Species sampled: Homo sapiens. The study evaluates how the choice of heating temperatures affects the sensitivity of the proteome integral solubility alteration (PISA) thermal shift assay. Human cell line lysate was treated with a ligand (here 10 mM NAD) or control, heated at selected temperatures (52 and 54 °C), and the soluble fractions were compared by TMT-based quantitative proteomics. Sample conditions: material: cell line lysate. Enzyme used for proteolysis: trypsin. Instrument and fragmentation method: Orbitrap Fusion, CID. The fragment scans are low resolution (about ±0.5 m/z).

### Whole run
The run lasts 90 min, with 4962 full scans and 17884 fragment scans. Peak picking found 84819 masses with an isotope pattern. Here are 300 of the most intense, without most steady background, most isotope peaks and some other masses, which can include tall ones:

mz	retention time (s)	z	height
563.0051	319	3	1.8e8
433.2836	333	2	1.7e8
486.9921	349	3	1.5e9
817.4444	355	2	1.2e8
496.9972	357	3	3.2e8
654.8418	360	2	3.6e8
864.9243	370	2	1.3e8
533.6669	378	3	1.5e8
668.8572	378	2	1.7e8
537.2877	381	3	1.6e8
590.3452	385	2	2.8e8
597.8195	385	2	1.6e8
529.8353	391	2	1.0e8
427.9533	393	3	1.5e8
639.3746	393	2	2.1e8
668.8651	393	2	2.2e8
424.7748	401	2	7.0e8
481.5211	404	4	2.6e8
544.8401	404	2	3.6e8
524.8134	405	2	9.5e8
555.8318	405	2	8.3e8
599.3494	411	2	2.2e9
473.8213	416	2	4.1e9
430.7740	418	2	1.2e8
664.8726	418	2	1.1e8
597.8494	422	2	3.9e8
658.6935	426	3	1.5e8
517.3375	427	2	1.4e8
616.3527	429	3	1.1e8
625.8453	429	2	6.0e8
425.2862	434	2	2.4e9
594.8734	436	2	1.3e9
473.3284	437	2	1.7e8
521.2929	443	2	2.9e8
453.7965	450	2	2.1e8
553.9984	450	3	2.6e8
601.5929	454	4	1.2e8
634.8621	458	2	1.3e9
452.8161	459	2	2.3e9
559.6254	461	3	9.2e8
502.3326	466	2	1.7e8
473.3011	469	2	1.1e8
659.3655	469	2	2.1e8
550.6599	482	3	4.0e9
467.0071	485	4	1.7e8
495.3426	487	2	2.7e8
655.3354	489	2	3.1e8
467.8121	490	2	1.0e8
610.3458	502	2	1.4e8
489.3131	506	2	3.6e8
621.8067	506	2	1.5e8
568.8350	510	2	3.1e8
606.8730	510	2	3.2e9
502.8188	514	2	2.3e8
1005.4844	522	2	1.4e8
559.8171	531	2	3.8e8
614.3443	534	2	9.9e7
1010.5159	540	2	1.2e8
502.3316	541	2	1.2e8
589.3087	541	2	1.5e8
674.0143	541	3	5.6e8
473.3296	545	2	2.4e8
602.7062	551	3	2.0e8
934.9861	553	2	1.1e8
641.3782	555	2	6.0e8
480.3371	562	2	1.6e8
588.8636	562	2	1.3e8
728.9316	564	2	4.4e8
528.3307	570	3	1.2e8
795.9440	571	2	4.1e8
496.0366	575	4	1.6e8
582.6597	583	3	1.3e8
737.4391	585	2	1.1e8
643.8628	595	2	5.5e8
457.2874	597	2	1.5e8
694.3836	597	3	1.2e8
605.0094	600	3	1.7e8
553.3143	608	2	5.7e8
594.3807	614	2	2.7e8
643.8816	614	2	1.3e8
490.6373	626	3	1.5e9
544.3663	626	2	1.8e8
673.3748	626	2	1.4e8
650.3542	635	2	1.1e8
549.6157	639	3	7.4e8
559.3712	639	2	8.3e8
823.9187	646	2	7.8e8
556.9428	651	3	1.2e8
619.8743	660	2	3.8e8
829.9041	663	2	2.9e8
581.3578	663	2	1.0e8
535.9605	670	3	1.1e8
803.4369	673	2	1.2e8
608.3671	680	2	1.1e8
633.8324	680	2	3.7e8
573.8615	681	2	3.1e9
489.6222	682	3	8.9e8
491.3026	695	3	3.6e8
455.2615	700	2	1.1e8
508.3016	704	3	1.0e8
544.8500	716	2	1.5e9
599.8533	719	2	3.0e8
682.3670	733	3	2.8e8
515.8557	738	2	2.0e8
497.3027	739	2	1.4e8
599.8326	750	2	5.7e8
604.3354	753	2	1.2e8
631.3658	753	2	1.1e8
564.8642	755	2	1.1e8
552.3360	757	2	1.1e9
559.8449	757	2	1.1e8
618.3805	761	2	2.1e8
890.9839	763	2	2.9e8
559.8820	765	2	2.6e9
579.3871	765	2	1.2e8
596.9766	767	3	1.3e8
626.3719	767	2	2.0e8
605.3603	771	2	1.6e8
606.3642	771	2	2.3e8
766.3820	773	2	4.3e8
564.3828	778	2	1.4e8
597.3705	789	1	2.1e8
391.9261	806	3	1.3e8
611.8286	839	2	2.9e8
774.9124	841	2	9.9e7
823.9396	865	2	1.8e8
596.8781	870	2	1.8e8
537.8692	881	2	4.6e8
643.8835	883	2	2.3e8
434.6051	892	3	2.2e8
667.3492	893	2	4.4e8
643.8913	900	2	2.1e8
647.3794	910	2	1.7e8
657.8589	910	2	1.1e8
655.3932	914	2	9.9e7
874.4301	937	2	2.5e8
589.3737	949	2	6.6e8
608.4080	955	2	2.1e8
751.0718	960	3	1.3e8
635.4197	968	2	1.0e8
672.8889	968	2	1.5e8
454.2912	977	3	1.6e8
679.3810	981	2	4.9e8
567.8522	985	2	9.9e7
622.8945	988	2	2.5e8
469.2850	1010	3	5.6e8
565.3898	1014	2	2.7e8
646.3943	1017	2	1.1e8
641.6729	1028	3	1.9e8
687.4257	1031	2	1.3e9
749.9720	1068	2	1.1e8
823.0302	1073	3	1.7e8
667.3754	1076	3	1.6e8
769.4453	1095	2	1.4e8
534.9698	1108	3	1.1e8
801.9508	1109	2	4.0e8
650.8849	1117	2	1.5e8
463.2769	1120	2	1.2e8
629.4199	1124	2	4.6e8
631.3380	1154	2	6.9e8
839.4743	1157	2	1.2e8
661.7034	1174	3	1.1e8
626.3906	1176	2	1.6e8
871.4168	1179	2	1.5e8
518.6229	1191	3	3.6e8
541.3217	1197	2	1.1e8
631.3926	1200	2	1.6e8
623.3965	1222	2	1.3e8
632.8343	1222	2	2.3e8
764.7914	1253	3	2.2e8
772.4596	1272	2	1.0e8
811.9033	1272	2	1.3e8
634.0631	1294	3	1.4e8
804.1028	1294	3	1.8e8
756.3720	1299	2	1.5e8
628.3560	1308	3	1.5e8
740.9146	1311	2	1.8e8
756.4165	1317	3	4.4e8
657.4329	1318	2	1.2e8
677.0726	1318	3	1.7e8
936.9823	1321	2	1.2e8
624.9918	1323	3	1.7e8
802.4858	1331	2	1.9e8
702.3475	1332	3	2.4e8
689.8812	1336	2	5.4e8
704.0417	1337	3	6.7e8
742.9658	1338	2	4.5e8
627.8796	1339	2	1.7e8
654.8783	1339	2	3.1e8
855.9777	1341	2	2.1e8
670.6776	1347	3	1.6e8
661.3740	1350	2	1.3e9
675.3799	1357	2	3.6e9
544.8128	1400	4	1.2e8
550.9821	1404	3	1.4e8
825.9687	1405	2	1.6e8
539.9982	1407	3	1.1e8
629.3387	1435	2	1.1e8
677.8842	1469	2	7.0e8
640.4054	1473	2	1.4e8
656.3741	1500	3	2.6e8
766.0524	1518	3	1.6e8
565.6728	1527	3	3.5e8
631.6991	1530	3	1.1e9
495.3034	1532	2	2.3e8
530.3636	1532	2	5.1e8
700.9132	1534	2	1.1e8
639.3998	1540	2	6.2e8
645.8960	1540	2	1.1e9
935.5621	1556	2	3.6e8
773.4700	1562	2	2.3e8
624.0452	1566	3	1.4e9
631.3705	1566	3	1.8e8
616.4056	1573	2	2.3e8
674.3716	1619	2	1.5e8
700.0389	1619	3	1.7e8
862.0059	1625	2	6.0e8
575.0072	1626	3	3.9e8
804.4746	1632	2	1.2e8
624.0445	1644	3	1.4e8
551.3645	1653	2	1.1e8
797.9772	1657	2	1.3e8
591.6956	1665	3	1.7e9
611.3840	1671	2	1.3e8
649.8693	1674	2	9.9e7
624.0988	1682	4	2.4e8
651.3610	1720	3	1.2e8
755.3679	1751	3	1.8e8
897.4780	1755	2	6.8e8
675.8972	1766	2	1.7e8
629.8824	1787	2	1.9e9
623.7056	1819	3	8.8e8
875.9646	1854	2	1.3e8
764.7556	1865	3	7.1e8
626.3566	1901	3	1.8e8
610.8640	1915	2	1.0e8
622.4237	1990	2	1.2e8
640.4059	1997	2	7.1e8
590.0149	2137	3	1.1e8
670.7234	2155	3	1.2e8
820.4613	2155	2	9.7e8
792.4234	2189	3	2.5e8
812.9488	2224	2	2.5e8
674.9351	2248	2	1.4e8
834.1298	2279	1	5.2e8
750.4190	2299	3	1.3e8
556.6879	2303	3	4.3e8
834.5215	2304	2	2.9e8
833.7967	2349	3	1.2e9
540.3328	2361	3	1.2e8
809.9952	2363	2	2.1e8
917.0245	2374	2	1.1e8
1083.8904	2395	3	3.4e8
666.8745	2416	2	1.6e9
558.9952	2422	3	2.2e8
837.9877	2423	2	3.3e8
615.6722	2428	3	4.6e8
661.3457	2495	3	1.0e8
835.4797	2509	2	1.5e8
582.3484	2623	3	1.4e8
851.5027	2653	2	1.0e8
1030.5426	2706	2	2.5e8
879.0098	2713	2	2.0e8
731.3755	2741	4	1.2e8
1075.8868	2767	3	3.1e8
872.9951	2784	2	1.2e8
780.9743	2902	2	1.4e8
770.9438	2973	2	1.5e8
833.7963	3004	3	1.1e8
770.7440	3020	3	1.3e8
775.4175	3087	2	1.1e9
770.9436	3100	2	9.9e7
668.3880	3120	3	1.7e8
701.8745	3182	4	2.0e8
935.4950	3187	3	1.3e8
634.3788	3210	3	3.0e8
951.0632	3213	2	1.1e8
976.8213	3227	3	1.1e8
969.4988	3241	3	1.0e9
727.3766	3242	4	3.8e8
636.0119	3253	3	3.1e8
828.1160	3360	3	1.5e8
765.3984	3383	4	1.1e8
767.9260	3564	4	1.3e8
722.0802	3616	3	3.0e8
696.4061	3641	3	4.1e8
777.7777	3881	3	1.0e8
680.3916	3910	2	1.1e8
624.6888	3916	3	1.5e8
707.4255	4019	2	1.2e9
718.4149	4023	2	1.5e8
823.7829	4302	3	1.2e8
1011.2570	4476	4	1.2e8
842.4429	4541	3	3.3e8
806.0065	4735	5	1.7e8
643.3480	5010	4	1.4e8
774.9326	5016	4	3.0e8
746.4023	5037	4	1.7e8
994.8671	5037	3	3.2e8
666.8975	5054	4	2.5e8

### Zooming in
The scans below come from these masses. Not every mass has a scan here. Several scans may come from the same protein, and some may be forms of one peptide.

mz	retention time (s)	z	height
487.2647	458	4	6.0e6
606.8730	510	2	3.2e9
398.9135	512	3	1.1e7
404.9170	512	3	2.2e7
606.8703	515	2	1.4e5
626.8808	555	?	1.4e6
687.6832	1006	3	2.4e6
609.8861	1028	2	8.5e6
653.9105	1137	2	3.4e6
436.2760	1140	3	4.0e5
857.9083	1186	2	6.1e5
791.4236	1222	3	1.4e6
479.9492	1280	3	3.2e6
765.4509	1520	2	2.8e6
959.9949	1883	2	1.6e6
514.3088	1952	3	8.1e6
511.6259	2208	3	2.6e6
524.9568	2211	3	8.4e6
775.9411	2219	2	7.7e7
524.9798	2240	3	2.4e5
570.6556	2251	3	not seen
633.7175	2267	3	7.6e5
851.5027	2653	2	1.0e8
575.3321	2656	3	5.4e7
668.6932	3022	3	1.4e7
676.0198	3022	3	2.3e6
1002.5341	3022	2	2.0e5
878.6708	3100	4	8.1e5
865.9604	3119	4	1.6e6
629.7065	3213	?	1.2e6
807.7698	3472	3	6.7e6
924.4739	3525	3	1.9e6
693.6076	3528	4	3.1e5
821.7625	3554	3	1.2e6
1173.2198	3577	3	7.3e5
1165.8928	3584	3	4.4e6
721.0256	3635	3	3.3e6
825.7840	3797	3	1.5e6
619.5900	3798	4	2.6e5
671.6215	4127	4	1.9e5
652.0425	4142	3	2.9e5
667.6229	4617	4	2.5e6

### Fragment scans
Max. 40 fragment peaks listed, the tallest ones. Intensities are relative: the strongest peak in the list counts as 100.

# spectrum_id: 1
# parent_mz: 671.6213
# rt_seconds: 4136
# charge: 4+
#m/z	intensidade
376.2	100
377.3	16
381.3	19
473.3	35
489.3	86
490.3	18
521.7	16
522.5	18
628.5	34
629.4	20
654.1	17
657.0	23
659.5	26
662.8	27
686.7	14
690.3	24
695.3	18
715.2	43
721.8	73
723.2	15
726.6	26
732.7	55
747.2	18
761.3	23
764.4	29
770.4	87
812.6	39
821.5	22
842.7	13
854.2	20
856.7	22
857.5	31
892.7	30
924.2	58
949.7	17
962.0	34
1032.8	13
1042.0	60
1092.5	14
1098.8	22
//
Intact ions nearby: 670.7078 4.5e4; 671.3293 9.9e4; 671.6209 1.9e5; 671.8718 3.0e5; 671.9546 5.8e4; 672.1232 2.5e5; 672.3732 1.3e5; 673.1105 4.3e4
Match: [+229.1629]-M[+15.9949]TLVASEDYGDTLAAIQGLLK[+229.1629]
Certainty: confident
Fragment annotation:
* 376.2 = y1
* 489.3 = y2
* 659.5 = y4
* 686.7 = y11++
* 715.2 = y12++
* 854.2 = y14++
* 962.0 = y16++
* 690.3 = b4
* 761.3 = b5
* 381.3 = b5++
* 1092.5 = b8
* 657.0 = b10++
* 821.5 = b13++
* 856.7 = b14++
* 892.7 = b15++
* 770.4 = y5-NH3
* 377.3 = y1 13C
* 490.3 = y2 13C

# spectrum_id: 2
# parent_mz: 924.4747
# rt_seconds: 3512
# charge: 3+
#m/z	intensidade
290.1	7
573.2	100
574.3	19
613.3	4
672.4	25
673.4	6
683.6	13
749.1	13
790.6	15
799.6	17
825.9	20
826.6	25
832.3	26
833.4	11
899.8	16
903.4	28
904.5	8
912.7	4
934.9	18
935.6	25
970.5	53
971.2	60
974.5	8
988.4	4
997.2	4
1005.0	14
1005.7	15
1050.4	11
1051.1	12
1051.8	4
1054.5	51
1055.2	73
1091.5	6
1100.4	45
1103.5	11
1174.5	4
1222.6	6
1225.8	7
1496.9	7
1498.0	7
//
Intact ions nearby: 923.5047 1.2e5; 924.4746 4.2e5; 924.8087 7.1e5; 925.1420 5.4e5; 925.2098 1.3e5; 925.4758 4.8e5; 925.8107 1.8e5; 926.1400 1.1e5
Match: [+229.1629]-APLSTLNGEISALTAEAAC[+57.0215]VPADDR
Certainty: fairly confident
Fragment annotation:
* 290.1 = y2
* 573.2 = y5
* 672.4 = y6
* 832.3 = y7
* 903.4 = y8
* 974.5 = y9
* 1103.5 = y10
* 1174.5 = y11
* 1225.8 = b10
* 613.3 = b10++
* 1496.9 = b13
* 749.1 = b13++
* 799.6 = b14++
* 899.8 = b16++
* 934.9 = b17++
* 970.5 = b18++
* 1050.4 = b19++
* 1100.4 = b20++
* 683.6 = b12-H2O++
* 790.6 = b14-H2O++
* 825.9 = b15-H2O++
* 574.3 = y5 13C
* 673.4 = y6 13C
* 833.4 = y7 13C
* 904.5 = y8 13C
* 1498.0 = b13 13C

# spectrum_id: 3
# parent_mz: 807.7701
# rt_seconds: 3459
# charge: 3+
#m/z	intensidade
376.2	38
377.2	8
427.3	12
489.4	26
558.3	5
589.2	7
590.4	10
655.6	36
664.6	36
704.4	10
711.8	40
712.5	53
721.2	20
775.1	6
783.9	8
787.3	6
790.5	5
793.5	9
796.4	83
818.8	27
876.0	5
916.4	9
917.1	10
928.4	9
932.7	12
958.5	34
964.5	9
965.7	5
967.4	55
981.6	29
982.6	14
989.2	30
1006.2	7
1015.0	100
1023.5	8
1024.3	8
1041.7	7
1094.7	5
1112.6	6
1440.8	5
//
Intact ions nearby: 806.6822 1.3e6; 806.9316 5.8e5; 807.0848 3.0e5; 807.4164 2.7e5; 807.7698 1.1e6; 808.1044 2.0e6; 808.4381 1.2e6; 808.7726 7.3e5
Match: [+229.1629]-DEDPLELANTLYNNTIK[+229.1629]
Certainty: confident
Fragment annotation:
* 376.2 = y1
* 489.4 = y2
* 590.4 = y3
* 704.4 = y4
* 981.6 = y6
* 1094.7 = y7
* 655.6 = y9++
* 917.1 = y14++
* 589.2 = b3
* 928.4 = b6
* 1041.7 = b7
* 1112.6 = b8
* 664.6 = b10++
* 1440.8 = b11
* 721.2 = b11++
* 916.4 = b14++
* 967.4 = b15++
* 964.5 = y6-NH3
* 711.8 = b11-H2O++
* 793.5 = b12-H2O++
* 1015.0 = b16-H2O++
* 377.2 = y1 13C
* 982.6 = y6 13C

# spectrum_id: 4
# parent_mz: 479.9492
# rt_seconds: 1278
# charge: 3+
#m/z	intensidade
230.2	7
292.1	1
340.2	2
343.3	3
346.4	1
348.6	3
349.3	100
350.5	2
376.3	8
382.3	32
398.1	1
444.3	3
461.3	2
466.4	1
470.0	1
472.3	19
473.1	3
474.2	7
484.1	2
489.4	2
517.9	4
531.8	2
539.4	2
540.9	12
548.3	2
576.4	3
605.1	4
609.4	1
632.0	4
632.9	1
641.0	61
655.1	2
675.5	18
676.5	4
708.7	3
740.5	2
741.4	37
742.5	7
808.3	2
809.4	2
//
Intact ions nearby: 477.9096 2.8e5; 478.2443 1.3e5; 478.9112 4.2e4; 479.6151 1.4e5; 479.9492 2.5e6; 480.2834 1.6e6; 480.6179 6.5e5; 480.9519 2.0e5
Match: [+229.1629]-LEGPDVSLK[+229.1629] and a sodium ion in place of a proton (+21.982 Da), position not fixed by the fragments
Certainty: tentative
Fragment annotation:
* 376.3 = y1
* 576.4 = y3
* 675.5 = y4
* 548.3 = y8++
* 343.3 = b1
* 472.3 = b2
* 382.3 = b5++
* 531.8 = b8++
* 444.3 = a2
* 473.1 = b2 13C
* 676.5 = y4 13C

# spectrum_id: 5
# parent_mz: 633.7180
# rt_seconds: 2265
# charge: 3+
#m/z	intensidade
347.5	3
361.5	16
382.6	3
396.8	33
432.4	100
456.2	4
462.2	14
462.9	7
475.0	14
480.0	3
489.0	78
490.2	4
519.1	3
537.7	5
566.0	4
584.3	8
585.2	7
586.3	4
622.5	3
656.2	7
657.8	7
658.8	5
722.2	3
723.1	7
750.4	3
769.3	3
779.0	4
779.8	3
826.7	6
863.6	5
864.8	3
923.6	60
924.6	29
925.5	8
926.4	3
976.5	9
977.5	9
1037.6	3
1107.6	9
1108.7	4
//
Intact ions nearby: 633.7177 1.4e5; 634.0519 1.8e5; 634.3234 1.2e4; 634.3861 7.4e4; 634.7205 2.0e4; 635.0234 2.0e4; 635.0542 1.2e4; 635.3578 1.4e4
Match: [+229.1629]-LLQHAALPGLAELPAR
Certainty: confident
Fragment annotation:
* 656.2 = y6
* 769.3 = y7
* 923.6 = y9
* 462.2 = y9++
* 1107.6 = y11
* 584.3 = b3
* 361.5 = b4++
* 396.8 = b5++
* 863.6 = b6
* 432.4 = b6++
* 976.5 = b7
* 489.0 = b7++
* 566.0 = b9++
* 622.5 = b10++
* 657.8 = b11++
* 864.8 = b6 13C
* 924.6 = y9 13C
* 1108.7 = y11 13C

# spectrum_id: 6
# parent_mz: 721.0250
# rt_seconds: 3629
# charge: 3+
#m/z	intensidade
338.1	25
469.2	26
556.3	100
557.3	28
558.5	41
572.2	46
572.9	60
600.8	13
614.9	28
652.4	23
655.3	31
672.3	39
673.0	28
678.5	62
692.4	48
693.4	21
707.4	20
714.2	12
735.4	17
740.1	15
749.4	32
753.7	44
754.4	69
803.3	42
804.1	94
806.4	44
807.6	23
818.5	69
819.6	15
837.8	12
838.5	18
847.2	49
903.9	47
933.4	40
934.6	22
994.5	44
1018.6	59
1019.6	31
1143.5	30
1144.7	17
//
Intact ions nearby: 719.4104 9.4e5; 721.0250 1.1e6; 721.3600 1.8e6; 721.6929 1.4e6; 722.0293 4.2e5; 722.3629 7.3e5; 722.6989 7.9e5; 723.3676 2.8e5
Match: [+229.1629]-YWLGGPDPLDYVSMYR
Certainty: confident
Fragment annotation:
* 338.1 = y2
* 469.2 = y3
* 556.3 = y4
* 655.3 = y5
* 818.5 = y6
* 933.4 = y7
* 1143.5 = y9
* 572.2 = y9++
* 678.5 = y11++
* 735.4 = y13++
* 692.4 = b3
* 749.4 = b4
* 806.4 = b5
* 1018.6 = b7
* 558.5 = b8++
* 614.9 = b9++
* 672.3 = b10++
* 753.7 = b11++
* 803.3 = b12++
* 847.2 = b13++
* 557.3 = y4 13C
* 693.4 = b3 13C
* 807.6 = b5 13C
* 819.6 = y6 13C
* 934.6 = y7 13C
* 1019.6 = b7 13C
* 1144.7 = y9 13C

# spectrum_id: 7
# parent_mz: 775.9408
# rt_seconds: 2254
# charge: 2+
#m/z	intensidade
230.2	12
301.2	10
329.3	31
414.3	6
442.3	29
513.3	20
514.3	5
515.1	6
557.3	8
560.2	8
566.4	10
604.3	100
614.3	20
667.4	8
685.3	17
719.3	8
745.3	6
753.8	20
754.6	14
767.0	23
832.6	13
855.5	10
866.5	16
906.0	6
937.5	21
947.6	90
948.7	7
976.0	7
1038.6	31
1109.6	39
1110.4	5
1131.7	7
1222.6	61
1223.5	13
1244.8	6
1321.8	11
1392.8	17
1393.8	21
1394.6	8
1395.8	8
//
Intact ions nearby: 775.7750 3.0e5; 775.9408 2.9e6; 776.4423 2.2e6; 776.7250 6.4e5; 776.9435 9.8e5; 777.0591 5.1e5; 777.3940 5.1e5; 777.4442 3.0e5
Match: [+229.1629]-VLATAFDTTLGGR
Certainty: confident
Fragment annotation:
* 604.3 = y6
* 719.3 = y7
* 866.5 = y8
* 937.5 = y9
* 1038.6 = y10
* 1109.6 = y11
* 1222.6 = y12
* 329.3 = b1
* 442.3 = b2
* 513.3 = b3
* 614.3 = b4
* 685.3 = b5
* 832.6 = b6
* 947.6 = b7
* 667.4 = b5-H2O
* 1131.7 = b9-H2O
* 1244.8 = b10-H2O
* 301.2 = a1
* 414.3 = a2
* 767.0 = precursor-H2O++
* 514.3 = b3 13C
* 948.7 = b7 13C
* 1110.4 = y11 13C
* 1223.5 = y12 13C

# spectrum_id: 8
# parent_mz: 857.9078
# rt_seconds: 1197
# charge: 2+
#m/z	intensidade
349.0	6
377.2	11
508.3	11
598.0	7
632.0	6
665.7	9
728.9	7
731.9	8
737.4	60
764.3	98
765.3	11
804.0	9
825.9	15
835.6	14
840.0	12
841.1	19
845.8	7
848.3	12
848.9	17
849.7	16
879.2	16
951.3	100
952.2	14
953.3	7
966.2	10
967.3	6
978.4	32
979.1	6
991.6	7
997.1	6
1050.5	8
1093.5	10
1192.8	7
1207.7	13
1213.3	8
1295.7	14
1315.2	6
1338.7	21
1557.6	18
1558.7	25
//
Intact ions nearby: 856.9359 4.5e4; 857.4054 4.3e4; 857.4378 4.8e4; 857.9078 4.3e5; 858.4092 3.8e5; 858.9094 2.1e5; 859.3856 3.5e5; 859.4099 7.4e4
Match: [+229.1629]-FMNDVDVSGTMNR
Certainty: confident
Fragment annotation:
* 764.3 = y7
* 879.2 = y8
* 978.4 = y9
* 1093.5 = y10
* 1207.7 = y11
* 1338.7 = y12
* 377.2 = b1
* 508.3 = b2
* 737.4 = b4
* 951.3 = b6
* 1050.5 = b7
* 1295.7 = b10
* 349.0 = a1
* 848.9 = precursor-H2O++
* 765.3 = y7 13C
* 952.2 = b6 13C

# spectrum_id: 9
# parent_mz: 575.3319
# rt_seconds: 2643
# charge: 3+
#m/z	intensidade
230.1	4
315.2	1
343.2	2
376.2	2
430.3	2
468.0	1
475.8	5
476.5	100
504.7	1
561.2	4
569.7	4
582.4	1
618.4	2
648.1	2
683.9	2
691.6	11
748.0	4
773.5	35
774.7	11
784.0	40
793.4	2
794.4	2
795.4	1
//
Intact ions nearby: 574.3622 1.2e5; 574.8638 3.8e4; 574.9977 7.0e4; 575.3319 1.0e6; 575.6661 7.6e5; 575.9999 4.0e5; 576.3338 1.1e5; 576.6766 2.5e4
Match: [+229.1629]-ISMPDVNLNLK[+229.1629], carrying a sodium ion in place of a proton (+21.982 Da) at an undetermined site
Certainty: tentative
Fragment annotation:
* 691.6 = y10++
* 343.2 = b1
* 430.3 = b2
* 618.4 = b9++
* 569.7 = precursor-H2O+++

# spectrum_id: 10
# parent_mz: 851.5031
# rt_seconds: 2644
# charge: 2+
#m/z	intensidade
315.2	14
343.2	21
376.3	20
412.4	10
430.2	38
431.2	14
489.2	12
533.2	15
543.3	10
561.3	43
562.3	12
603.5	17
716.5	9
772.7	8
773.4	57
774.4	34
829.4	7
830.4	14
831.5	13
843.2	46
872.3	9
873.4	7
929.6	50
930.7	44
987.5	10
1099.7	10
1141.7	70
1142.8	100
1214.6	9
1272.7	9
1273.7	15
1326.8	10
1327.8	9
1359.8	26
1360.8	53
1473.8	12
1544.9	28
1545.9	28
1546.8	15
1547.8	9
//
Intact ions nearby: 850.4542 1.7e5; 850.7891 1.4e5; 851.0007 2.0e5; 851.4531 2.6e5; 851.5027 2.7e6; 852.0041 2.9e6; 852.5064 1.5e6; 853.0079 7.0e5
Match: [+229.1629]-ISMPDVNLNLK[+229.1629]
Certainty: confident
Fragment annotation:
* 376.3 = y1
* 489.2 = y2
* 603.5 = y3
* 716.5 = y4
* 830.4 = y5
* 929.6 = y6
* 1141.7 = y8
* 1272.7 = y9
* 1359.8 = y10
* 343.2 = b1
* 430.2 = b2
* 561.3 = b3
* 773.4 = b5
* 1099.7 = b8
* 1326.8 = b10
* 412.4 = b2-H2O
* 543.3 = b3-H2O
* 315.2 = a1
* 533.2 = a3
* 431.2 = b2 13C
* 562.3 = b3 13C
* 774.4 = b5 13C
* 1327.8 = b10 13C

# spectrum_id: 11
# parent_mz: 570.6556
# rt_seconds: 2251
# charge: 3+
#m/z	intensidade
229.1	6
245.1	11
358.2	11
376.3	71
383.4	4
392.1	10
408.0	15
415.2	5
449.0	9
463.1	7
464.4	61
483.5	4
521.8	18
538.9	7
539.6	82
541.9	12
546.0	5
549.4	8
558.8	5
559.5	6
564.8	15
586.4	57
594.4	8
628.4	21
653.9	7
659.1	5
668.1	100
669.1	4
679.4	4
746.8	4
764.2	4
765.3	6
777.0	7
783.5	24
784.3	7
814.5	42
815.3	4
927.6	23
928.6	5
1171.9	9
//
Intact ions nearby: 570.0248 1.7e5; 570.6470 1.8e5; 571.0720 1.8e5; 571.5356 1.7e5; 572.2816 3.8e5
Match: [+229.1629]-VAEVWLDEYK[+229.1629]
Certainty: confident
Fragment annotation:
* 376.3 = y1
* 539.6 = y2
* 783.5 = y4
* 392.1 = y4++
* 449.0 = y5++
* 541.9 = y6++
* 628.4 = b4
* 814.5 = b5
* 408.0 = b5++
* 927.6 = b6
* 464.4 = b6++
* 521.8 = b7++
* 1171.9 = b8
* 586.4 = b8++
* 668.1 = b9++
* 358.2 = y1-H2O
* 765.3 = y4-H2O
* 659.1 = b9-H2O++
* 564.8 = precursor-H2O+++
* 784.3 = y4 13C
* 815.3 = b5 13C
* 928.6 = b6 13C

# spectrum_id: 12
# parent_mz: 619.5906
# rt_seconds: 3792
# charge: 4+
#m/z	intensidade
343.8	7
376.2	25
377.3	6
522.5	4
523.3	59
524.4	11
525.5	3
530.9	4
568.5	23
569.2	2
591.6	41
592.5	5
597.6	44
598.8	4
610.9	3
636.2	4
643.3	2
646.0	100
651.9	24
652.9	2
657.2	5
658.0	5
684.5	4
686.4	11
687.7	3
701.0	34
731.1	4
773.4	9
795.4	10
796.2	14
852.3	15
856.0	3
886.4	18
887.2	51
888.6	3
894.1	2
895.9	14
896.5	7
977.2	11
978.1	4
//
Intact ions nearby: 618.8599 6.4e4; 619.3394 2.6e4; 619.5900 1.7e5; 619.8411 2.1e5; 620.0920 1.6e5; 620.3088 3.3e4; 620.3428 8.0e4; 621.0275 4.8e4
Match: [+229.1629]-YHLPYPEAIFEISYFK[+229.1629]
Certainty: confident
Fragment annotation:
* 376.2 = y1
* 523.3 = y2
* 686.4 = y3
* 343.8 = y3++
* 773.4 = y4
* 643.3 = b3
* 731.1 = b10++
* 795.4 = b11++
* 852.3 = b12++
* 895.9 = b13++
* 977.2 = b14++
* 886.4 = y5 or b13-H2O++
* 377.3 = y1 13C
* 524.4 = y2 13C

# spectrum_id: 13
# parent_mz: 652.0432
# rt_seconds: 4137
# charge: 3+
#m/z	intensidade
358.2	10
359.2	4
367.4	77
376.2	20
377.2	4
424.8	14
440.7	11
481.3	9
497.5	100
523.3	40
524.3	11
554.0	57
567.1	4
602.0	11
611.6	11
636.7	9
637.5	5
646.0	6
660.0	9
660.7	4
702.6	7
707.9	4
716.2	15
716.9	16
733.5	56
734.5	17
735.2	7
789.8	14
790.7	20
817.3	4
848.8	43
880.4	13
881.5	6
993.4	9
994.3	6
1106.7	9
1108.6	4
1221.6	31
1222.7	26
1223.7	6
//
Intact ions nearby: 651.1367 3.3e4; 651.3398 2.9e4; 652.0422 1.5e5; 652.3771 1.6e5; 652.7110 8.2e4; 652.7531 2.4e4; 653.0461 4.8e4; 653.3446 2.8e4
Match: [+229.1629]-TFC[+57.0215]Q[+0.9840]LILDPIFK[+229.1629]
Certainty: fairly confident
Fragment annotation:
* 376.2 = y1
* 523.3 = y2
* 636.7 = y3
* 733.5 = y4
* 367.4 = y4++
* 848.8 = y5
* 424.8 = y5++
* 481.3 = y6++
* 880.4 = b5
* 440.7 = b5++
* 993.4 = b6
* 497.5 = b6++
* 1106.7 = b7
* 554.0 = b7++
* 1221.6 = b8
* 611.6 = b8++
* 660.0 = b9++
* 789.8 = b11++
* 358.2 = y1-H2O
* 646.0 = precursor-H2O+++
* 377.2 = y1 13C
* 524.3 = y2 13C
* 637.5 = y3 13C
* 734.5 = y4 13C
* 881.5 = b5 13C
* 994.3 = b6 13C
* 1222.7 = b8 13C

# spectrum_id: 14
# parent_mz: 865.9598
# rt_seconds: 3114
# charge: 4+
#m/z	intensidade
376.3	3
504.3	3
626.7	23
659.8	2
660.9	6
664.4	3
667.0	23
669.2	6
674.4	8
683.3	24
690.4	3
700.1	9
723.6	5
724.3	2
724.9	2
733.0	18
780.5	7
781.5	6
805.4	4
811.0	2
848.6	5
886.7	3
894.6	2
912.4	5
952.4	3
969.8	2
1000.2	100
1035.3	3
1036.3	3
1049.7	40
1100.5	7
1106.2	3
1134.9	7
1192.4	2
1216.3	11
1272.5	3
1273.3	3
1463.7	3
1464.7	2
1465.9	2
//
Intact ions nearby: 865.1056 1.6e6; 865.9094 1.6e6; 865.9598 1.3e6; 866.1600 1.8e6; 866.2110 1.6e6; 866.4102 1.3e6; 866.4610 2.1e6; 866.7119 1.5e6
Match: [+229.1629]-YASIC[+57.0215]QQNGIVPIVEPEILPDGDHD[-18.0106]LK[+229.1629]
Certainty: doubtful
Competing matches: [+229.1629]-YASIC[+57.0215]QQNGIVPIVEPEILPD[-18.0106]GDHDLK[+229.1629] [doubtful]; [+229.1629]-YASIC[+57.0215]QQNGIVPIVEPEILPDGD[-18.0106]HDLK[+229.1629] [doubtful]
The peaks do not settle the modification site.
Fragment annotation, taking the likeliest candidate:
* 376.3 = y1
* 723.6 = y4
* 780.5 = y12++
* 894.6 = y14++
* 667.0 = y16+++
* 700.1 = y17+++
* 664.4 = b4
* 952.4 = b6
* 626.7 = b9++
* 683.3 = b10++
* 1463.7 = b11
* 1464.7 = b11 13C

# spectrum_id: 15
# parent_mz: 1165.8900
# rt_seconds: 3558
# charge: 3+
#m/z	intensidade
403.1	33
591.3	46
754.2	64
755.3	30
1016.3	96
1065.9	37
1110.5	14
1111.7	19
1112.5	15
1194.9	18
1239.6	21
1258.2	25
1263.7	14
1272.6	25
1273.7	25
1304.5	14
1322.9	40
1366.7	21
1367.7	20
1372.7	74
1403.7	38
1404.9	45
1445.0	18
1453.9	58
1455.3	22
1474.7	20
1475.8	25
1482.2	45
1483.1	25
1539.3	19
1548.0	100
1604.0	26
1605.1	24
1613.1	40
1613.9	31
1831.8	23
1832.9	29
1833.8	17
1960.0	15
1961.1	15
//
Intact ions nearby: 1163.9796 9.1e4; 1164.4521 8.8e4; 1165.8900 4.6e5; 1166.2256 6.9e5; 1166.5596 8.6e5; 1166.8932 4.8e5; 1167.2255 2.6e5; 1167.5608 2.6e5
Match: [+229.1629]-VAEDLESEGLMAEEVQAVQQQEVYGMMPR
Certainty: fairly confident
Fragment annotation:
* 403.1 = y3
* 591.3 = y5
* 754.2 = y6
* 1110.5 = y9
* 1366.7 = y11
* 1272.6 = b10
* 1403.7 = b11
* 1474.7 = b12
* 1831.8 = b15
* 1960.0 = b16
* 1016.3 = b17++
* 1065.9 = b18++
* 1613.1 = b27++
* 1604.0 = b27-H2O++ or b13
* 755.3 = y6 13C
* 1273.7 = b10 13C
* 1367.7 = y11 13C
* 1832.9 = b15 13C
* 1961.1 = b16 13C

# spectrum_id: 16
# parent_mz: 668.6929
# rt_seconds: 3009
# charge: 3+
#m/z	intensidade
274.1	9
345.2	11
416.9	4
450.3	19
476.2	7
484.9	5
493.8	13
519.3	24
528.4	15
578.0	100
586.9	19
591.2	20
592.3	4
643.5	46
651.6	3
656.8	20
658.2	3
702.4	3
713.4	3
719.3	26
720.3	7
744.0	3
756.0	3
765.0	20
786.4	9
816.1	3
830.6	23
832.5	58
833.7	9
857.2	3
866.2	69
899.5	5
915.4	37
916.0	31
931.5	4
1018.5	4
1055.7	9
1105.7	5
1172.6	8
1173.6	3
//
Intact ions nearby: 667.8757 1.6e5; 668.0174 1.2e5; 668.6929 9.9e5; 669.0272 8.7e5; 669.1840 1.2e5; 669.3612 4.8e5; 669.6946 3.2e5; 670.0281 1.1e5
Match: [+229.1629]-LADEQLSSVIQDMAVR
Certainty: confident
Fragment annotation:
* 274.1 = y2
* 345.2 = y3
* 476.2 = y4
* 591.2 = y5
* 719.3 = y6
* 832.5 = y7
* 416.9 = y7++
* 931.5 = y8
* 1018.5 = y9
* 1105.7 = y10
* 658.2 = b4
* 786.4 = b5
* 899.5 = b6
* 450.3 = b6++
* 493.8 = b7++
* 1172.6 = b9
* 586.9 = b9++
* 643.5 = b10++
* 765.0 = b12++
* 830.6 = b13++
* 866.2 = b14++
* 915.4 = b15++
* 528.4 = b8-H2O++
* 578.0 = b9-H2O++
* 756.0 = b12-H2O++
* 592.3 = y5 13C
* 720.3 = y6 13C
* 1173.6 = b9 13C

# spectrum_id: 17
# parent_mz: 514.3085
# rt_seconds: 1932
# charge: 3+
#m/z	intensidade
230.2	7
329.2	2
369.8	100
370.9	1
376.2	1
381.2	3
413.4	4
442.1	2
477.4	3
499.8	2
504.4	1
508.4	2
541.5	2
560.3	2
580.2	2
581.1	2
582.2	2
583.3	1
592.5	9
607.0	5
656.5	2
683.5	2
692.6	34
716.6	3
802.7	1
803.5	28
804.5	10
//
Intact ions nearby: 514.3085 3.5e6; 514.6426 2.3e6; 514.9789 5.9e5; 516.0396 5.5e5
Match: [+229.1629]-VIVFDGVPSK[+229.1629] with a sodium ion in place of a proton (+21.982 Da); the site is not settled
Certainty: tentative
Fragment annotation:
* 560.3 = y3
* 716.6 = y5
* 607.0 = y9++
* 329.2 = b1
* 413.4 = b5++
* 508.4 = precursor-H2O+++

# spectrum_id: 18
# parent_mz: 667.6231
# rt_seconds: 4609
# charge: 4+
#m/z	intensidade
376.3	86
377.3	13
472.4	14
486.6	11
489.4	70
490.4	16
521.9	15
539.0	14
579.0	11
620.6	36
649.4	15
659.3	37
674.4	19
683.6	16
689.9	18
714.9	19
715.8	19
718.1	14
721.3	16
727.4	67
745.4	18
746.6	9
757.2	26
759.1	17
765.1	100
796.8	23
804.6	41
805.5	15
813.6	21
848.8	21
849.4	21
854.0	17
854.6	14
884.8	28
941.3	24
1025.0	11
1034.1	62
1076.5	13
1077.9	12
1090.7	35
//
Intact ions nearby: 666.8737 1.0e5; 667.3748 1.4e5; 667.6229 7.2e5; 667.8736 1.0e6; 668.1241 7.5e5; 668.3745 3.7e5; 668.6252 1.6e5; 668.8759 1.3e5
Against scan 1, the neutral mass is about 15.99 Da lighter. Shared peaks include scan 1's y1, y2, y4, y12++ and y14++. Shifted by that mass, divided by the ion's charge: that scan's b4 to 674.4, b5 to 745.4, b8 to 1076.5, b13++ to 813.6, b14++ to 848.8.
Match: [+229.1629]-MTLVASEDYGDTLAAIQGLLK[+229.1629]
Certainty: confident
Fragment annotation:
* 376.3 = y1
* 489.4 = y2
* 659.3 = y4
* 521.9 = y8++
* 714.9 = y12++
* 796.8 = y13++
* 854.0 = y14++
* 674.4 = b4
* 745.4 = b5
* 1076.5 = b8
* 813.6 = b13++
* 848.8 = b14++
* 941.3 = b16++
* 727.4 = b5-H2O
* 804.6 = b13-H2O++
* 377.3 = y1 13C
* 490.4 = y2 13C

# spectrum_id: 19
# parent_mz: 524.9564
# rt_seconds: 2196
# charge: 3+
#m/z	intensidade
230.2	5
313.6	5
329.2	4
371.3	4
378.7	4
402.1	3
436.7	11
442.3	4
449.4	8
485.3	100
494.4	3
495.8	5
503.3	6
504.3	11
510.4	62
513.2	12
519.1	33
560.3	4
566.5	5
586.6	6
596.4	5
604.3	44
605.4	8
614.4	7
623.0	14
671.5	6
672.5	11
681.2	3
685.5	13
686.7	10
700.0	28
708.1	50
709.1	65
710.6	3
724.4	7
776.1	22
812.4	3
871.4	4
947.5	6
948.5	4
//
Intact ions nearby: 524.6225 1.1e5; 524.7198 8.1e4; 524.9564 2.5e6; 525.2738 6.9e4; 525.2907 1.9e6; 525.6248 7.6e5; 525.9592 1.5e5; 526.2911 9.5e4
Relative to scan 7, this peptide measures about 21.98 Da heavier. Recurring here: that scan's b1, b2, b3, b4, b5 and y6.
Match: [+229.1629]-VLATAFDTTLGGR + a sodium ion in place of a proton (+21.982 Da) (site open)
Certainty: fairly confident
Fragment annotation:
* 402.1 = y4
* 503.3 = y5
* 604.3 = y6
* 371.3 = y7++
* 566.5 = y11++
* 623.0 = y12++
* 329.2 = b1
* 442.3 = b2
* 513.2 = b3
* 614.4 = b4
* 685.5 = b5
* 671.5 = b11++
* 700.0 = b12++
* 871.4 = y8-NH3
* 596.4 = b4-H2O
* 485.3 = a3 or b7++
* 519.1 = precursor-H2O+++
* 605.4 = y6 13C

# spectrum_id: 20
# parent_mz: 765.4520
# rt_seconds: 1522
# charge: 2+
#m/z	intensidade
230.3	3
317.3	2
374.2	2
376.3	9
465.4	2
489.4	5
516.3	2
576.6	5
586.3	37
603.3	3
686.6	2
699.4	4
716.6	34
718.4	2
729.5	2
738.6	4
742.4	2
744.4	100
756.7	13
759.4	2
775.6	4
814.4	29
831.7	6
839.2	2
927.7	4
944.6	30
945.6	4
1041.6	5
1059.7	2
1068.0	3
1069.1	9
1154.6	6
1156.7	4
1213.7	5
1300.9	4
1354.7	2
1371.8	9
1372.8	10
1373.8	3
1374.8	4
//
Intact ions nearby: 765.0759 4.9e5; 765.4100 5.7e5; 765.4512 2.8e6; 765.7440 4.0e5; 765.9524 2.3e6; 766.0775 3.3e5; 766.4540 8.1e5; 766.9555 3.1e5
Match: [+229.1629]-SGPDLDLNLK[+229.1629]
Certainty: confident
Fragment annotation:
* 376.3 = y1
* 489.4 = y2
* 603.3 = y3
* 716.6 = y4
* 831.7 = y5
* 944.6 = y6
* 1156.7 = y8
* 1213.7 = y9
* 317.3 = b1
* 374.2 = b2
* 586.3 = b4
* 699.4 = b5
* 814.4 = b6
* 1041.6 = b8
* 1154.6 = b9
* 756.7 = precursor-H2O++
* 945.6 = y6 13C

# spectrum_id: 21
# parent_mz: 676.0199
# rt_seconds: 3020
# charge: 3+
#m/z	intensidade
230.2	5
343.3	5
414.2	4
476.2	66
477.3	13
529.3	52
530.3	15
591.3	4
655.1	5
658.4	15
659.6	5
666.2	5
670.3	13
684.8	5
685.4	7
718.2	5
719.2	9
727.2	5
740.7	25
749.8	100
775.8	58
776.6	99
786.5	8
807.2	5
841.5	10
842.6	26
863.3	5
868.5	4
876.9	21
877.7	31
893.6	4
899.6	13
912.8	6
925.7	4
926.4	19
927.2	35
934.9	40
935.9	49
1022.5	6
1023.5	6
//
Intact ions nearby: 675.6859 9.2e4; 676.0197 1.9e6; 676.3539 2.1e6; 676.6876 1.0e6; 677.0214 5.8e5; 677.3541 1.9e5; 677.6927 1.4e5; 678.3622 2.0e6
Match: unknown

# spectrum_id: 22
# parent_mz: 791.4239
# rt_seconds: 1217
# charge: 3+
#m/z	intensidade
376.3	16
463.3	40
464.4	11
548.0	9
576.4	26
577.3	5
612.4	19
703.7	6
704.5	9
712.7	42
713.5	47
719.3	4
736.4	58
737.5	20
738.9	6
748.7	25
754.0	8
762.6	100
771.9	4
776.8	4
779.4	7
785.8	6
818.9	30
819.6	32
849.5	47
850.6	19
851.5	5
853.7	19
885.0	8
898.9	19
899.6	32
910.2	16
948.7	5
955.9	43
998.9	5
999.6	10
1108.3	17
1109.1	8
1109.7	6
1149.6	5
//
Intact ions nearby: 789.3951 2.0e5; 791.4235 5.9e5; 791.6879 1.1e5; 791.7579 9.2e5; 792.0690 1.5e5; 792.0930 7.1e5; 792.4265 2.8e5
Match: [+229.1629]-YRETVSEESNVLC[+57.0215]LSK[+229.1629]
Certainty: confident
Fragment annotation:
* 376.3 = y1
* 463.3 = y2
* 576.4 = y3
* 736.4 = y4
* 849.5 = y5
* 948.7 = y6
* 1149.6 = y8
* 704.5 = y10++
* 779.4 = b4
* 548.0 = b7++
* 612.4 = b8++
* 712.7 = b10++
* 762.6 = b11++
* 818.9 = b12++
* 898.9 = b13++
* 955.9 = b14++
* 998.9 = b15++
* 719.3 = y4-NH3
* 738.9 = y11-H2O++
* 464.4 = y2 13C
* 577.3 = y3 13C
* 737.5 = y4 13C
* 850.6 = y5 13C

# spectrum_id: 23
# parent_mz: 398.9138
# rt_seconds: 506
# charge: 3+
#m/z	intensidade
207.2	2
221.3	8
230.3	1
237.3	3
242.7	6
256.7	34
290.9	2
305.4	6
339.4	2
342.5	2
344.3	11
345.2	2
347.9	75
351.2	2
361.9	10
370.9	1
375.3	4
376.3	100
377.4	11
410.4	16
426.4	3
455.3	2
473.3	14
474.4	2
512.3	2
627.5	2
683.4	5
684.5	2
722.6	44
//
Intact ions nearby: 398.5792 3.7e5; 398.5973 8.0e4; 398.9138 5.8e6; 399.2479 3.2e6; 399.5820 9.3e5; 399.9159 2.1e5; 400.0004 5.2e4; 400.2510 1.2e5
Match: [+229.1629]-NPAD[-18.0106]LPK[+229.1629]
Certainty: fairly confident
Fragment annotation:
* 376.3 = y1
* 473.3 = y2
* 237.3 = y2++
* 683.4 = y4
* 426.4 = y6++
* 344.3 = b1
* 512.3 = b3
* 256.7 = b3++
* 305.4 = b4++
* 361.9 = b5++
* 410.4 = b6++
* 455.3 = y2-H2O
* 377.4 = y1 13C
* 474.4 = y2 13C
* 684.5 = y4 13C

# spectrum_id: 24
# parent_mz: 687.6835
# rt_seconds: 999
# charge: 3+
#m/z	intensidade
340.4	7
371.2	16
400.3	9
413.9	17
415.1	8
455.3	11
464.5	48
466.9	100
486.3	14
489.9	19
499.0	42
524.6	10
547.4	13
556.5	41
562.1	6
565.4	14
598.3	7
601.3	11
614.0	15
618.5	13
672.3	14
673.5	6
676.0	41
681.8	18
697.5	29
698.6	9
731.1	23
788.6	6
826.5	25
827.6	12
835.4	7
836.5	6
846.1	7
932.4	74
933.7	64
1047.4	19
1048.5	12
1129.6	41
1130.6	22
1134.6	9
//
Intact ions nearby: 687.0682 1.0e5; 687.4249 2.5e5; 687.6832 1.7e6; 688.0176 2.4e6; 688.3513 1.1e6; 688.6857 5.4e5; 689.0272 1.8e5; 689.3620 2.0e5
Match: [+229.1629]-VAPTVETSDPYADDPVR
Certainty: confident
Fragment annotation:
* 371.2 = y3
* 486.3 = y4
* 601.3 = y5
* 672.3 = y6
* 835.4 = y7
* 932.4 = y8
* 466.9 = y8++
* 1047.4 = y9
* 524.6 = y9++
* 1134.6 = y10
* 618.5 = y11++
* 400.3 = b2
* 598.3 = b4
* 697.5 = b5
* 826.5 = b6
* 413.9 = b6++
* 464.5 = b7++
* 1129.6 = b9
* 565.4 = b9++
* 614.0 = b10++
* 731.1 = b12++
* 788.6 = b13++
* 846.1 = b14++
* 499.0 = b8-H2O++
* 556.5 = b9-H2O++
* 681.8 = precursor-H2O+++
* 673.5 = y6 13C
* 698.6 = b5 13C
* 827.6 = b6 13C
* 1048.5 = y9 13C
* 1130.6 = b9 13C

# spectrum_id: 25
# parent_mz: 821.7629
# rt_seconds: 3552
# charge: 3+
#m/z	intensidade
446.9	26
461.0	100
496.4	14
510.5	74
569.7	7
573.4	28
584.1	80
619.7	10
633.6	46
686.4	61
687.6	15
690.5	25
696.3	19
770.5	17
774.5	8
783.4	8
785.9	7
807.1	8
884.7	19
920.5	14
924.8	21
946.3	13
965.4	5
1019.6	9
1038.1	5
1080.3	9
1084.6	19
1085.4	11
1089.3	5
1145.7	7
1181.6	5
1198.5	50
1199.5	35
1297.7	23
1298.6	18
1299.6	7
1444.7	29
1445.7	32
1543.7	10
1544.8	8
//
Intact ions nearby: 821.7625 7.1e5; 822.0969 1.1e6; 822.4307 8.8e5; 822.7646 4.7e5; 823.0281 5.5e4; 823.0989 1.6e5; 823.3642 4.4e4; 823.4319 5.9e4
Match: [+229.1629]-TLELPHVFVNC[+57.0215]VEC[+57.0215]FTLR
Certainty: confident
Fragment annotation:
* 696.3 = y5
* 1084.6 = y8
* 1198.5 = y9
* 1297.7 = y10
* 1444.7 = y11
* 1543.7 = y12
* 946.3 = y15++
* 573.4 = b3
* 686.4 = b4
* 783.4 = b5
* 920.5 = b6
* 461.0 = b6++
* 1019.6 = b7
* 510.5 = b7++
* 584.1 = b8++
* 633.6 = b9++
* 690.5 = b10++
* 770.5 = b11++
* 884.7 = b13++
* 1038.1 = b15++
* 1181.6 = y9-NH3
* 687.6 = b4 13C
* 1085.4 = y8 13C
* 1199.5 = y9 13C
* 1298.6 = y10 13C
* 1445.7 = y11 13C
* 1544.8 = y12 13C

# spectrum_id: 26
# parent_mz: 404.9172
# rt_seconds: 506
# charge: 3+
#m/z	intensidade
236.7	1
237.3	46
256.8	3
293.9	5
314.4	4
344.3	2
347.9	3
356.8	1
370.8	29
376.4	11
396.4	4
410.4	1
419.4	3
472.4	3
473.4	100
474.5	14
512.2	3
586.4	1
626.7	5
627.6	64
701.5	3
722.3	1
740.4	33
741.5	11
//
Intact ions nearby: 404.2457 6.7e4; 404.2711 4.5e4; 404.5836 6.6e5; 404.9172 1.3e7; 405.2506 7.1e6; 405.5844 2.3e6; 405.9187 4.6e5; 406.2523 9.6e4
Relative to scan 23, the neutral mass is about 18.01 Da heavier. The peaks in common include that scan's b1, b3, y1, y2 and y2++. Shifted by that mass, divided by the ion's charge: that scan's b4++ to 314.4, b5++ to 370.8, b6++ to 419.4, y4 to 701.5.
Match: [+229.1629]-NPADLPK[+229.1629]
Certainty: confident
Fragment annotation:
* 376.4 = y1
* 473.4 = y2
* 237.3 = y2++
* 586.4 = y3
* 293.9 = y3++
* 701.5 = y4
* 344.3 = b1
* 512.2 = b3
* 314.4 = b4++
* 740.4 = b5
* 370.8 = b5++
* 419.4 = b6++
* 474.5 = y2 13C
* 741.5 = b5 13C

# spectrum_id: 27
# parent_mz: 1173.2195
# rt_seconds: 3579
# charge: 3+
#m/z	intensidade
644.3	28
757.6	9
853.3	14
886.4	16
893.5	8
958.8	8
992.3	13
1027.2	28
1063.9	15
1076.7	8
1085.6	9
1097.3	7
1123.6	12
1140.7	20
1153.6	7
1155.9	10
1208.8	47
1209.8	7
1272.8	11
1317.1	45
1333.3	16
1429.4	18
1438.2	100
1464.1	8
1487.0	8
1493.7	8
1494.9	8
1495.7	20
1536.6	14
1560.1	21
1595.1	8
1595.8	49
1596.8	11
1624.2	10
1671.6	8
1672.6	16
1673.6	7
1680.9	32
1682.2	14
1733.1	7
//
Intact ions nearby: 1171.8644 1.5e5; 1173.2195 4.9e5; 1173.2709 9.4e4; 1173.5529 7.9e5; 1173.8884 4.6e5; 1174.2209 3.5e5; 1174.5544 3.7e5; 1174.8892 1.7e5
Match: no confident match

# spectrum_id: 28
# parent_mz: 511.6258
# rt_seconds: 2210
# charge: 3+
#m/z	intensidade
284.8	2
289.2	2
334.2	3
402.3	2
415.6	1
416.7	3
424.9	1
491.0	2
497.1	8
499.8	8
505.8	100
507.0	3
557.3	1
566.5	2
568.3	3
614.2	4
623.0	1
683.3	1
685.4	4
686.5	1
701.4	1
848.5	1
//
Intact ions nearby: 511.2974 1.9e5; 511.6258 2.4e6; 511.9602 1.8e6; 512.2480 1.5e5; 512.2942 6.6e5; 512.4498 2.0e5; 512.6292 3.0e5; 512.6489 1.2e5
Match: [+229.1629]-VLATAFDT[-18.0106]TLGGR
Certainty: doubtful
Competing matches: [+229.1629]-VLATAFDTT[-18.0106]LGGR [doubtful]
The peaks do not settle the modification site.
Fragment annotation, taking the likeliest candidate:
* 701.4 = y7
* 848.5 = y8
* 685.4 = b5
* 416.7 = b6++
* 568.3 = y6-H2O
* 505.8 = precursor-H2O+++
* 686.5 = b5 13C

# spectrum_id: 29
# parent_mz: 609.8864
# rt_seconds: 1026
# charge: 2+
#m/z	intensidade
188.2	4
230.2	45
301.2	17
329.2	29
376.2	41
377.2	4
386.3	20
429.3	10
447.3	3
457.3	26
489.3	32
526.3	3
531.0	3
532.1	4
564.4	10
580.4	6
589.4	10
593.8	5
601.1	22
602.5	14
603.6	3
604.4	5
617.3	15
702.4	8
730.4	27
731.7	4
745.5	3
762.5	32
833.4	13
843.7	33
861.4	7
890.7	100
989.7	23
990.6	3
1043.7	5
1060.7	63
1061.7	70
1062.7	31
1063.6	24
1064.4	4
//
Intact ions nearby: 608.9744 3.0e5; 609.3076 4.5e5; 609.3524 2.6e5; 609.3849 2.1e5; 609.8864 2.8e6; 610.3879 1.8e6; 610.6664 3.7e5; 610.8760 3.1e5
Match: [+229.1629]-VGAC[+57.0215]ILK[+229.1629]
Certainty: confident
Fragment annotation:
* 376.2 = y1
* 489.3 = y2
* 602.5 = y3
* 762.5 = y4
* 833.4 = y5
* 890.7 = y6
* 329.2 = b1
* 386.3 = b2
* 457.3 = b3
* 617.3 = b4
* 730.4 = b5
* 843.7 = b6
* 745.5 = y4-NH3
* 301.2 = a1
* 429.3 = a3
* 589.4 = a4
* 702.4 = a5
* 601.1 = precursor-H2O++
* 377.2 = y1 13C
* 603.6 = y3 13C

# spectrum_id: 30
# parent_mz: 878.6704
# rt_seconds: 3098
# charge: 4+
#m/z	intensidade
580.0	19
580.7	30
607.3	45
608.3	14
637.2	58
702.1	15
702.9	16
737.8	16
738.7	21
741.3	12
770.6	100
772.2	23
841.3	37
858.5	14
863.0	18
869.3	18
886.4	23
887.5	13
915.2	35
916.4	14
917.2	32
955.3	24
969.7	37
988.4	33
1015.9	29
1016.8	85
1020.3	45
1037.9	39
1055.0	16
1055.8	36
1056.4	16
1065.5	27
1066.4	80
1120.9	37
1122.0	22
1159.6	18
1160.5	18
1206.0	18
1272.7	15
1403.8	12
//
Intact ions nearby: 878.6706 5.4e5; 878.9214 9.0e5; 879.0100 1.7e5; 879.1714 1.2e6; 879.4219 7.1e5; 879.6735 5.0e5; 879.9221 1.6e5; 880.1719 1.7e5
Match: [+229.1629]-VAEDLESEGLMAEEVQAVQQQEVYGMM[+15.9949]PR
Certainty: tentative
Competing matches: [+229.1629]-VAEDLESEGLMAEEVQAVQQQEVYGM[+15.9949]MPR [tentative]
The peaks do not settle the modification site.
Fragment annotation, taking the likeliest candidate:
* 607.3 = y5
* 770.6 = y6
* 869.3 = y7
* 741.3 = y12++
* 841.3 = y14++
* 955.3 = y16++
* 1055.0 = y18++
* 1206.0 = y21++
* 886.4 = b6
* 1159.6 = b9
* 1272.7 = b10
* 1403.8 = b11
* 1015.9 = b17++
* 1065.5 = b18++
* 1120.9 = y19++ or b19-H2O++
* 608.3 = y5 13C
* 887.5 = b6 13C

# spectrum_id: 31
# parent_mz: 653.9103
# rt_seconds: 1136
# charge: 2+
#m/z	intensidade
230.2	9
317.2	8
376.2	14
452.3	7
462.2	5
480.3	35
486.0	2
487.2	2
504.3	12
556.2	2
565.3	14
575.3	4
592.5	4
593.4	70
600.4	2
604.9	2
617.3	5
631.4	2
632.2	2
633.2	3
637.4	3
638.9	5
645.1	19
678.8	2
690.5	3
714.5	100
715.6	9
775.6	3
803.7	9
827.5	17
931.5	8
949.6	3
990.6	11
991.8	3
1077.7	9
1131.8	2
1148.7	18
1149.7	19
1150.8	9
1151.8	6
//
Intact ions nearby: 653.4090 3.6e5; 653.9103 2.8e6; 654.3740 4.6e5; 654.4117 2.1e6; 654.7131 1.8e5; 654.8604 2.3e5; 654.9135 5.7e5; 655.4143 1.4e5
Match: [+229.1629]-SYLPIQK[+229.1629]
Certainty: confident
Fragment annotation:
* 376.2 = y1
* 504.3 = y2
* 617.3 = y3
* 714.5 = y4
* 827.5 = y5
* 990.6 = y6
* 317.2 = b1
* 480.3 = b2
* 593.4 = b3
* 690.5 = b4
* 931.5 = b6
* 487.2 = y2-NH3
* 600.4 = y3-NH3
* 462.2 = b2-H2O
* 575.3 = b3-H2O
* 452.3 = a2
* 565.3 = a3
* 645.1 = precursor-H2O++
* 715.6 = y4 13C

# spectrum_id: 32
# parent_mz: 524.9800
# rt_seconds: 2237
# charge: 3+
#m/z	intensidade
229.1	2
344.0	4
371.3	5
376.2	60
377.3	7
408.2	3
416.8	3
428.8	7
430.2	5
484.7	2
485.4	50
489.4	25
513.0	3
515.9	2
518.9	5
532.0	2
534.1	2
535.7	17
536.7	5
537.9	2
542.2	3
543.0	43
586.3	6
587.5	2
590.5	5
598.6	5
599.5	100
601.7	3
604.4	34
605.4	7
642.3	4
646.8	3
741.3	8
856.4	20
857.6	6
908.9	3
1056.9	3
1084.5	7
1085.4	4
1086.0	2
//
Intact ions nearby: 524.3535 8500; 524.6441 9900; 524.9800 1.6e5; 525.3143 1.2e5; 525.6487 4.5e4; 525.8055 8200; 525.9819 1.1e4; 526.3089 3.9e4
Match: [+229.1629]-SIPDVDLDLK[+229.1629]
Certainty: tentative
Competing matches: [+229.1629]-SLPDVDLDLK[+229.1629] [tentative]
Mass alone cannot separate the I and L versions.
Fragment annotation, taking the likeliest candidate:
* 376.2 = y1
* 489.4 = y2
* 604.4 = y3
* 416.8 = y5++
* 430.2 = b2
* 642.3 = b4
* 741.3 = b5
* 371.3 = b5++
* 856.4 = b6
* 428.8 = b6++
* 485.4 = b7++
* 1084.5 = b8
* 543.0 = b8++
* 599.5 = b9++
* 586.3 = y3-H2O
* 377.3 = y1 13C
* 605.4 = y3 13C
* 857.6 = b6 13C
* 1085.4 = b8 13C

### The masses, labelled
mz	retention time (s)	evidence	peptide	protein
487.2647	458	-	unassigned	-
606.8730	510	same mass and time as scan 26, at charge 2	[+229.1629]-NPADLPK[+229.1629]	EEF2
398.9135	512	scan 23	[+229.1629]-NPAD[-18.0106]LPK[+229.1629]	EEF2
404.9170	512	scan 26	[+229.1629]-NPADLPK[+229.1629]	EEF2
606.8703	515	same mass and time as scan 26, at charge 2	[+229.1629]-NPADLPK[+229.1629]	EEF2
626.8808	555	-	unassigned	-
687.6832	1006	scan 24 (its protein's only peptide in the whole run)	[+229.1629]-VAPTVETSDPYADDPVR	SUOX (rests on one peptide)
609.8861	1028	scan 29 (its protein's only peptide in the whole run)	[+229.1629]-VGAC[+57.0215]ILK[+229.1629]	PRXL2B (rests on one peptide)
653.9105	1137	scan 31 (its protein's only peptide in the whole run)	[+229.1629]-SYLPIQK[+229.1629]	ITGA6 (rests on one peptide)
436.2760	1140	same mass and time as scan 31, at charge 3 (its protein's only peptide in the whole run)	[+229.1629]-SYLPIQK[+229.1629]	ITGA6 (rests on one peptide)
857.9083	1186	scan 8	[+229.1629]-FMNDVDVSGTMNR	HSPA4
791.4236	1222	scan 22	[+229.1629]-YRETVSEESNVLC[+57.0215]LSK[+229.1629]	EEF2
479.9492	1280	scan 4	[+229.1629]-LEGPDVSLK[+229.1629] and a sodium ion in place of a proton (+21.982 Da), position not fixed by the fragments (only a guess)	AHNAK, if the peptide is right
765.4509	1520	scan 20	[+229.1629]-SGPDLDLNLK[+229.1629]	AHNAK
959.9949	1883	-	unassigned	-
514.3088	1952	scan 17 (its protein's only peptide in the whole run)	[+229.1629]-VIVFDGVPSK[+229.1629] and a sodium ion in place of a proton (+21.982 Da), position not fixed by the fragments (only a guess)	ABCE1, if the peptide is right (rests on one peptide)
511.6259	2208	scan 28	[+229.1629]-VLATAFDT[-18.0106]TLGGR (only a guess)	HSPA4, if the peptide is right
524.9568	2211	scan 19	[+229.1629]-VLATAFDTTLGGR with a sodium ion in place of a proton (+21.982 Da); the site is not settled	HSPA4
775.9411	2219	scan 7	[+229.1629]-VLATAFDTTLGGR	HSPA4
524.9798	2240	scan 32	[+229.1629]-SIPDVDLDLK[+229.1629] (I or L uncertain)	AHNAK
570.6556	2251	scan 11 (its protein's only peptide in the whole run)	[+229.1629]-VAEVWLDEYK[+229.1629]	GALNT5 (rests on one peptide)
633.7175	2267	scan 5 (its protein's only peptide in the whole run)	[+229.1629]-LLQHAALPGLAELPAR	TMEM64 (rests on one peptide)
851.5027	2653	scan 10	[+229.1629]-ISMPDVNLNLK[+229.1629]	AHNAK
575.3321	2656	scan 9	[+229.1629]-ISMPDVNLNLK[+229.1629] and a sodium ion in place of a proton (+21.982 Da), position not fixed by the fragments (only a guess)	AHNAK, if the peptide is right
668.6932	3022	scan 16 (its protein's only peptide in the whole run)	[+229.1629]-LADEQLSSVIQDMAVR	ABHD11 (rests on one peptide)
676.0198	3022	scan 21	unassigned	-
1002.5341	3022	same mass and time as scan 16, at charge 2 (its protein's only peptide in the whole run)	[+229.1629]-LADEQLSSVIQDMAVR	ABHD11 (rests on one peptide)
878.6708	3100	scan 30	[+229.1629]-VAEDLESEGLMAEEVQAVQQQEVYGMM[+15.9949]PR (site uncertain)	SPTAN1
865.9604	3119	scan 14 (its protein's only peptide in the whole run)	[+229.1629]-YASIC[+57.0215]QQNGIVPIVEPEILPDGDHD[-18.0106]LK[+229.1629] (only a guess)	ALDOA (or a close relative), if the peptide is right (rests on one peptide)
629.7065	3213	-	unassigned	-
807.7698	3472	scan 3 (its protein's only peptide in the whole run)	[+229.1629]-DEDPLELANTLYNNTIK[+229.1629]	TATDN1 (rests on one peptide)
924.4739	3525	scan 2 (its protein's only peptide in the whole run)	[+229.1629]-APLSTLNGEISALTAEAAC[+57.0215]VPADDR	ID1 (rests on one peptide)
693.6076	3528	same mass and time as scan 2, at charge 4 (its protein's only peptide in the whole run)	[+229.1629]-APLSTLNGEISALTAEAAC[+57.0215]VPADDR	ID1 (rests on one peptide)
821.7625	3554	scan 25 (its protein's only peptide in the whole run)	[+229.1629]-TLELPHVFVNC[+57.0215]VEC[+57.0215]FTLR	ORC5 (rests on one peptide)
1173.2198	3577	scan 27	unassigned	-
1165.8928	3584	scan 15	[+229.1629]-VAEDLESEGLMAEEVQAVQQQEVYGMMPR	SPTAN1
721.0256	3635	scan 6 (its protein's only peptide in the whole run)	[+229.1629]-YWLGGPDPLDYVSMYR	SUFU (rests on one peptide)
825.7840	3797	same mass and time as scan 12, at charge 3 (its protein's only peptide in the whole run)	[+229.1629]-YHLPYPEAIFEISYFK[+229.1629]	SIRT2 (rests on one peptide)
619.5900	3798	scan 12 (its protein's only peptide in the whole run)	[+229.1629]-YHLPYPEAIFEISYFK[+229.1629]	SIRT2 (rests on one peptide)
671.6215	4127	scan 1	[+229.1629]-M[+15.9949]TLVASEDYGDTLAAIQGLLK[+229.1629]	SPTAN1
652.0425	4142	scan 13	[+229.1629]-TFC[+57.0215]Q[+0.9840]LILDPIFK[+229.1629]	EEF2
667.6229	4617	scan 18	[+229.1629]-MTLVASEDYGDTLAAIQGLLK[+229.1629]	SPTAN1

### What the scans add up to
- Scans 1, 15, 18 and 30: 2 peptides of Spectrin alpha chain, non-erythrocytic 1 (SPTAN1, Q13813). These scans cover residues 1153-1181 and 1890-1910 of its 2472 residues.
- Scans 7, 8 and 19: 2 peptides of Heat shock 70 kDa protein 4 (HSPA4, P34932). These scans cover residues 222-234 and 291-303 of its 840 residues. Scan 28 may belong here too.
- Scans 10, 20 and 32: 3 peptides of Neuroblast differentiation-associated protein AHNAK (AHNAK, Q09666). These scans cover residues 1068-1077, 2184-2194 and 5298-5307 of its 5890 residues. Scans 4 and 9 may belong here too.
- Scans 13, 22, 23 and 26: 3 peptides of Elongation factor 2 (EEF2, P13639). These scans cover residues 288-299, 513-519 and 579-594 of its 858 residues.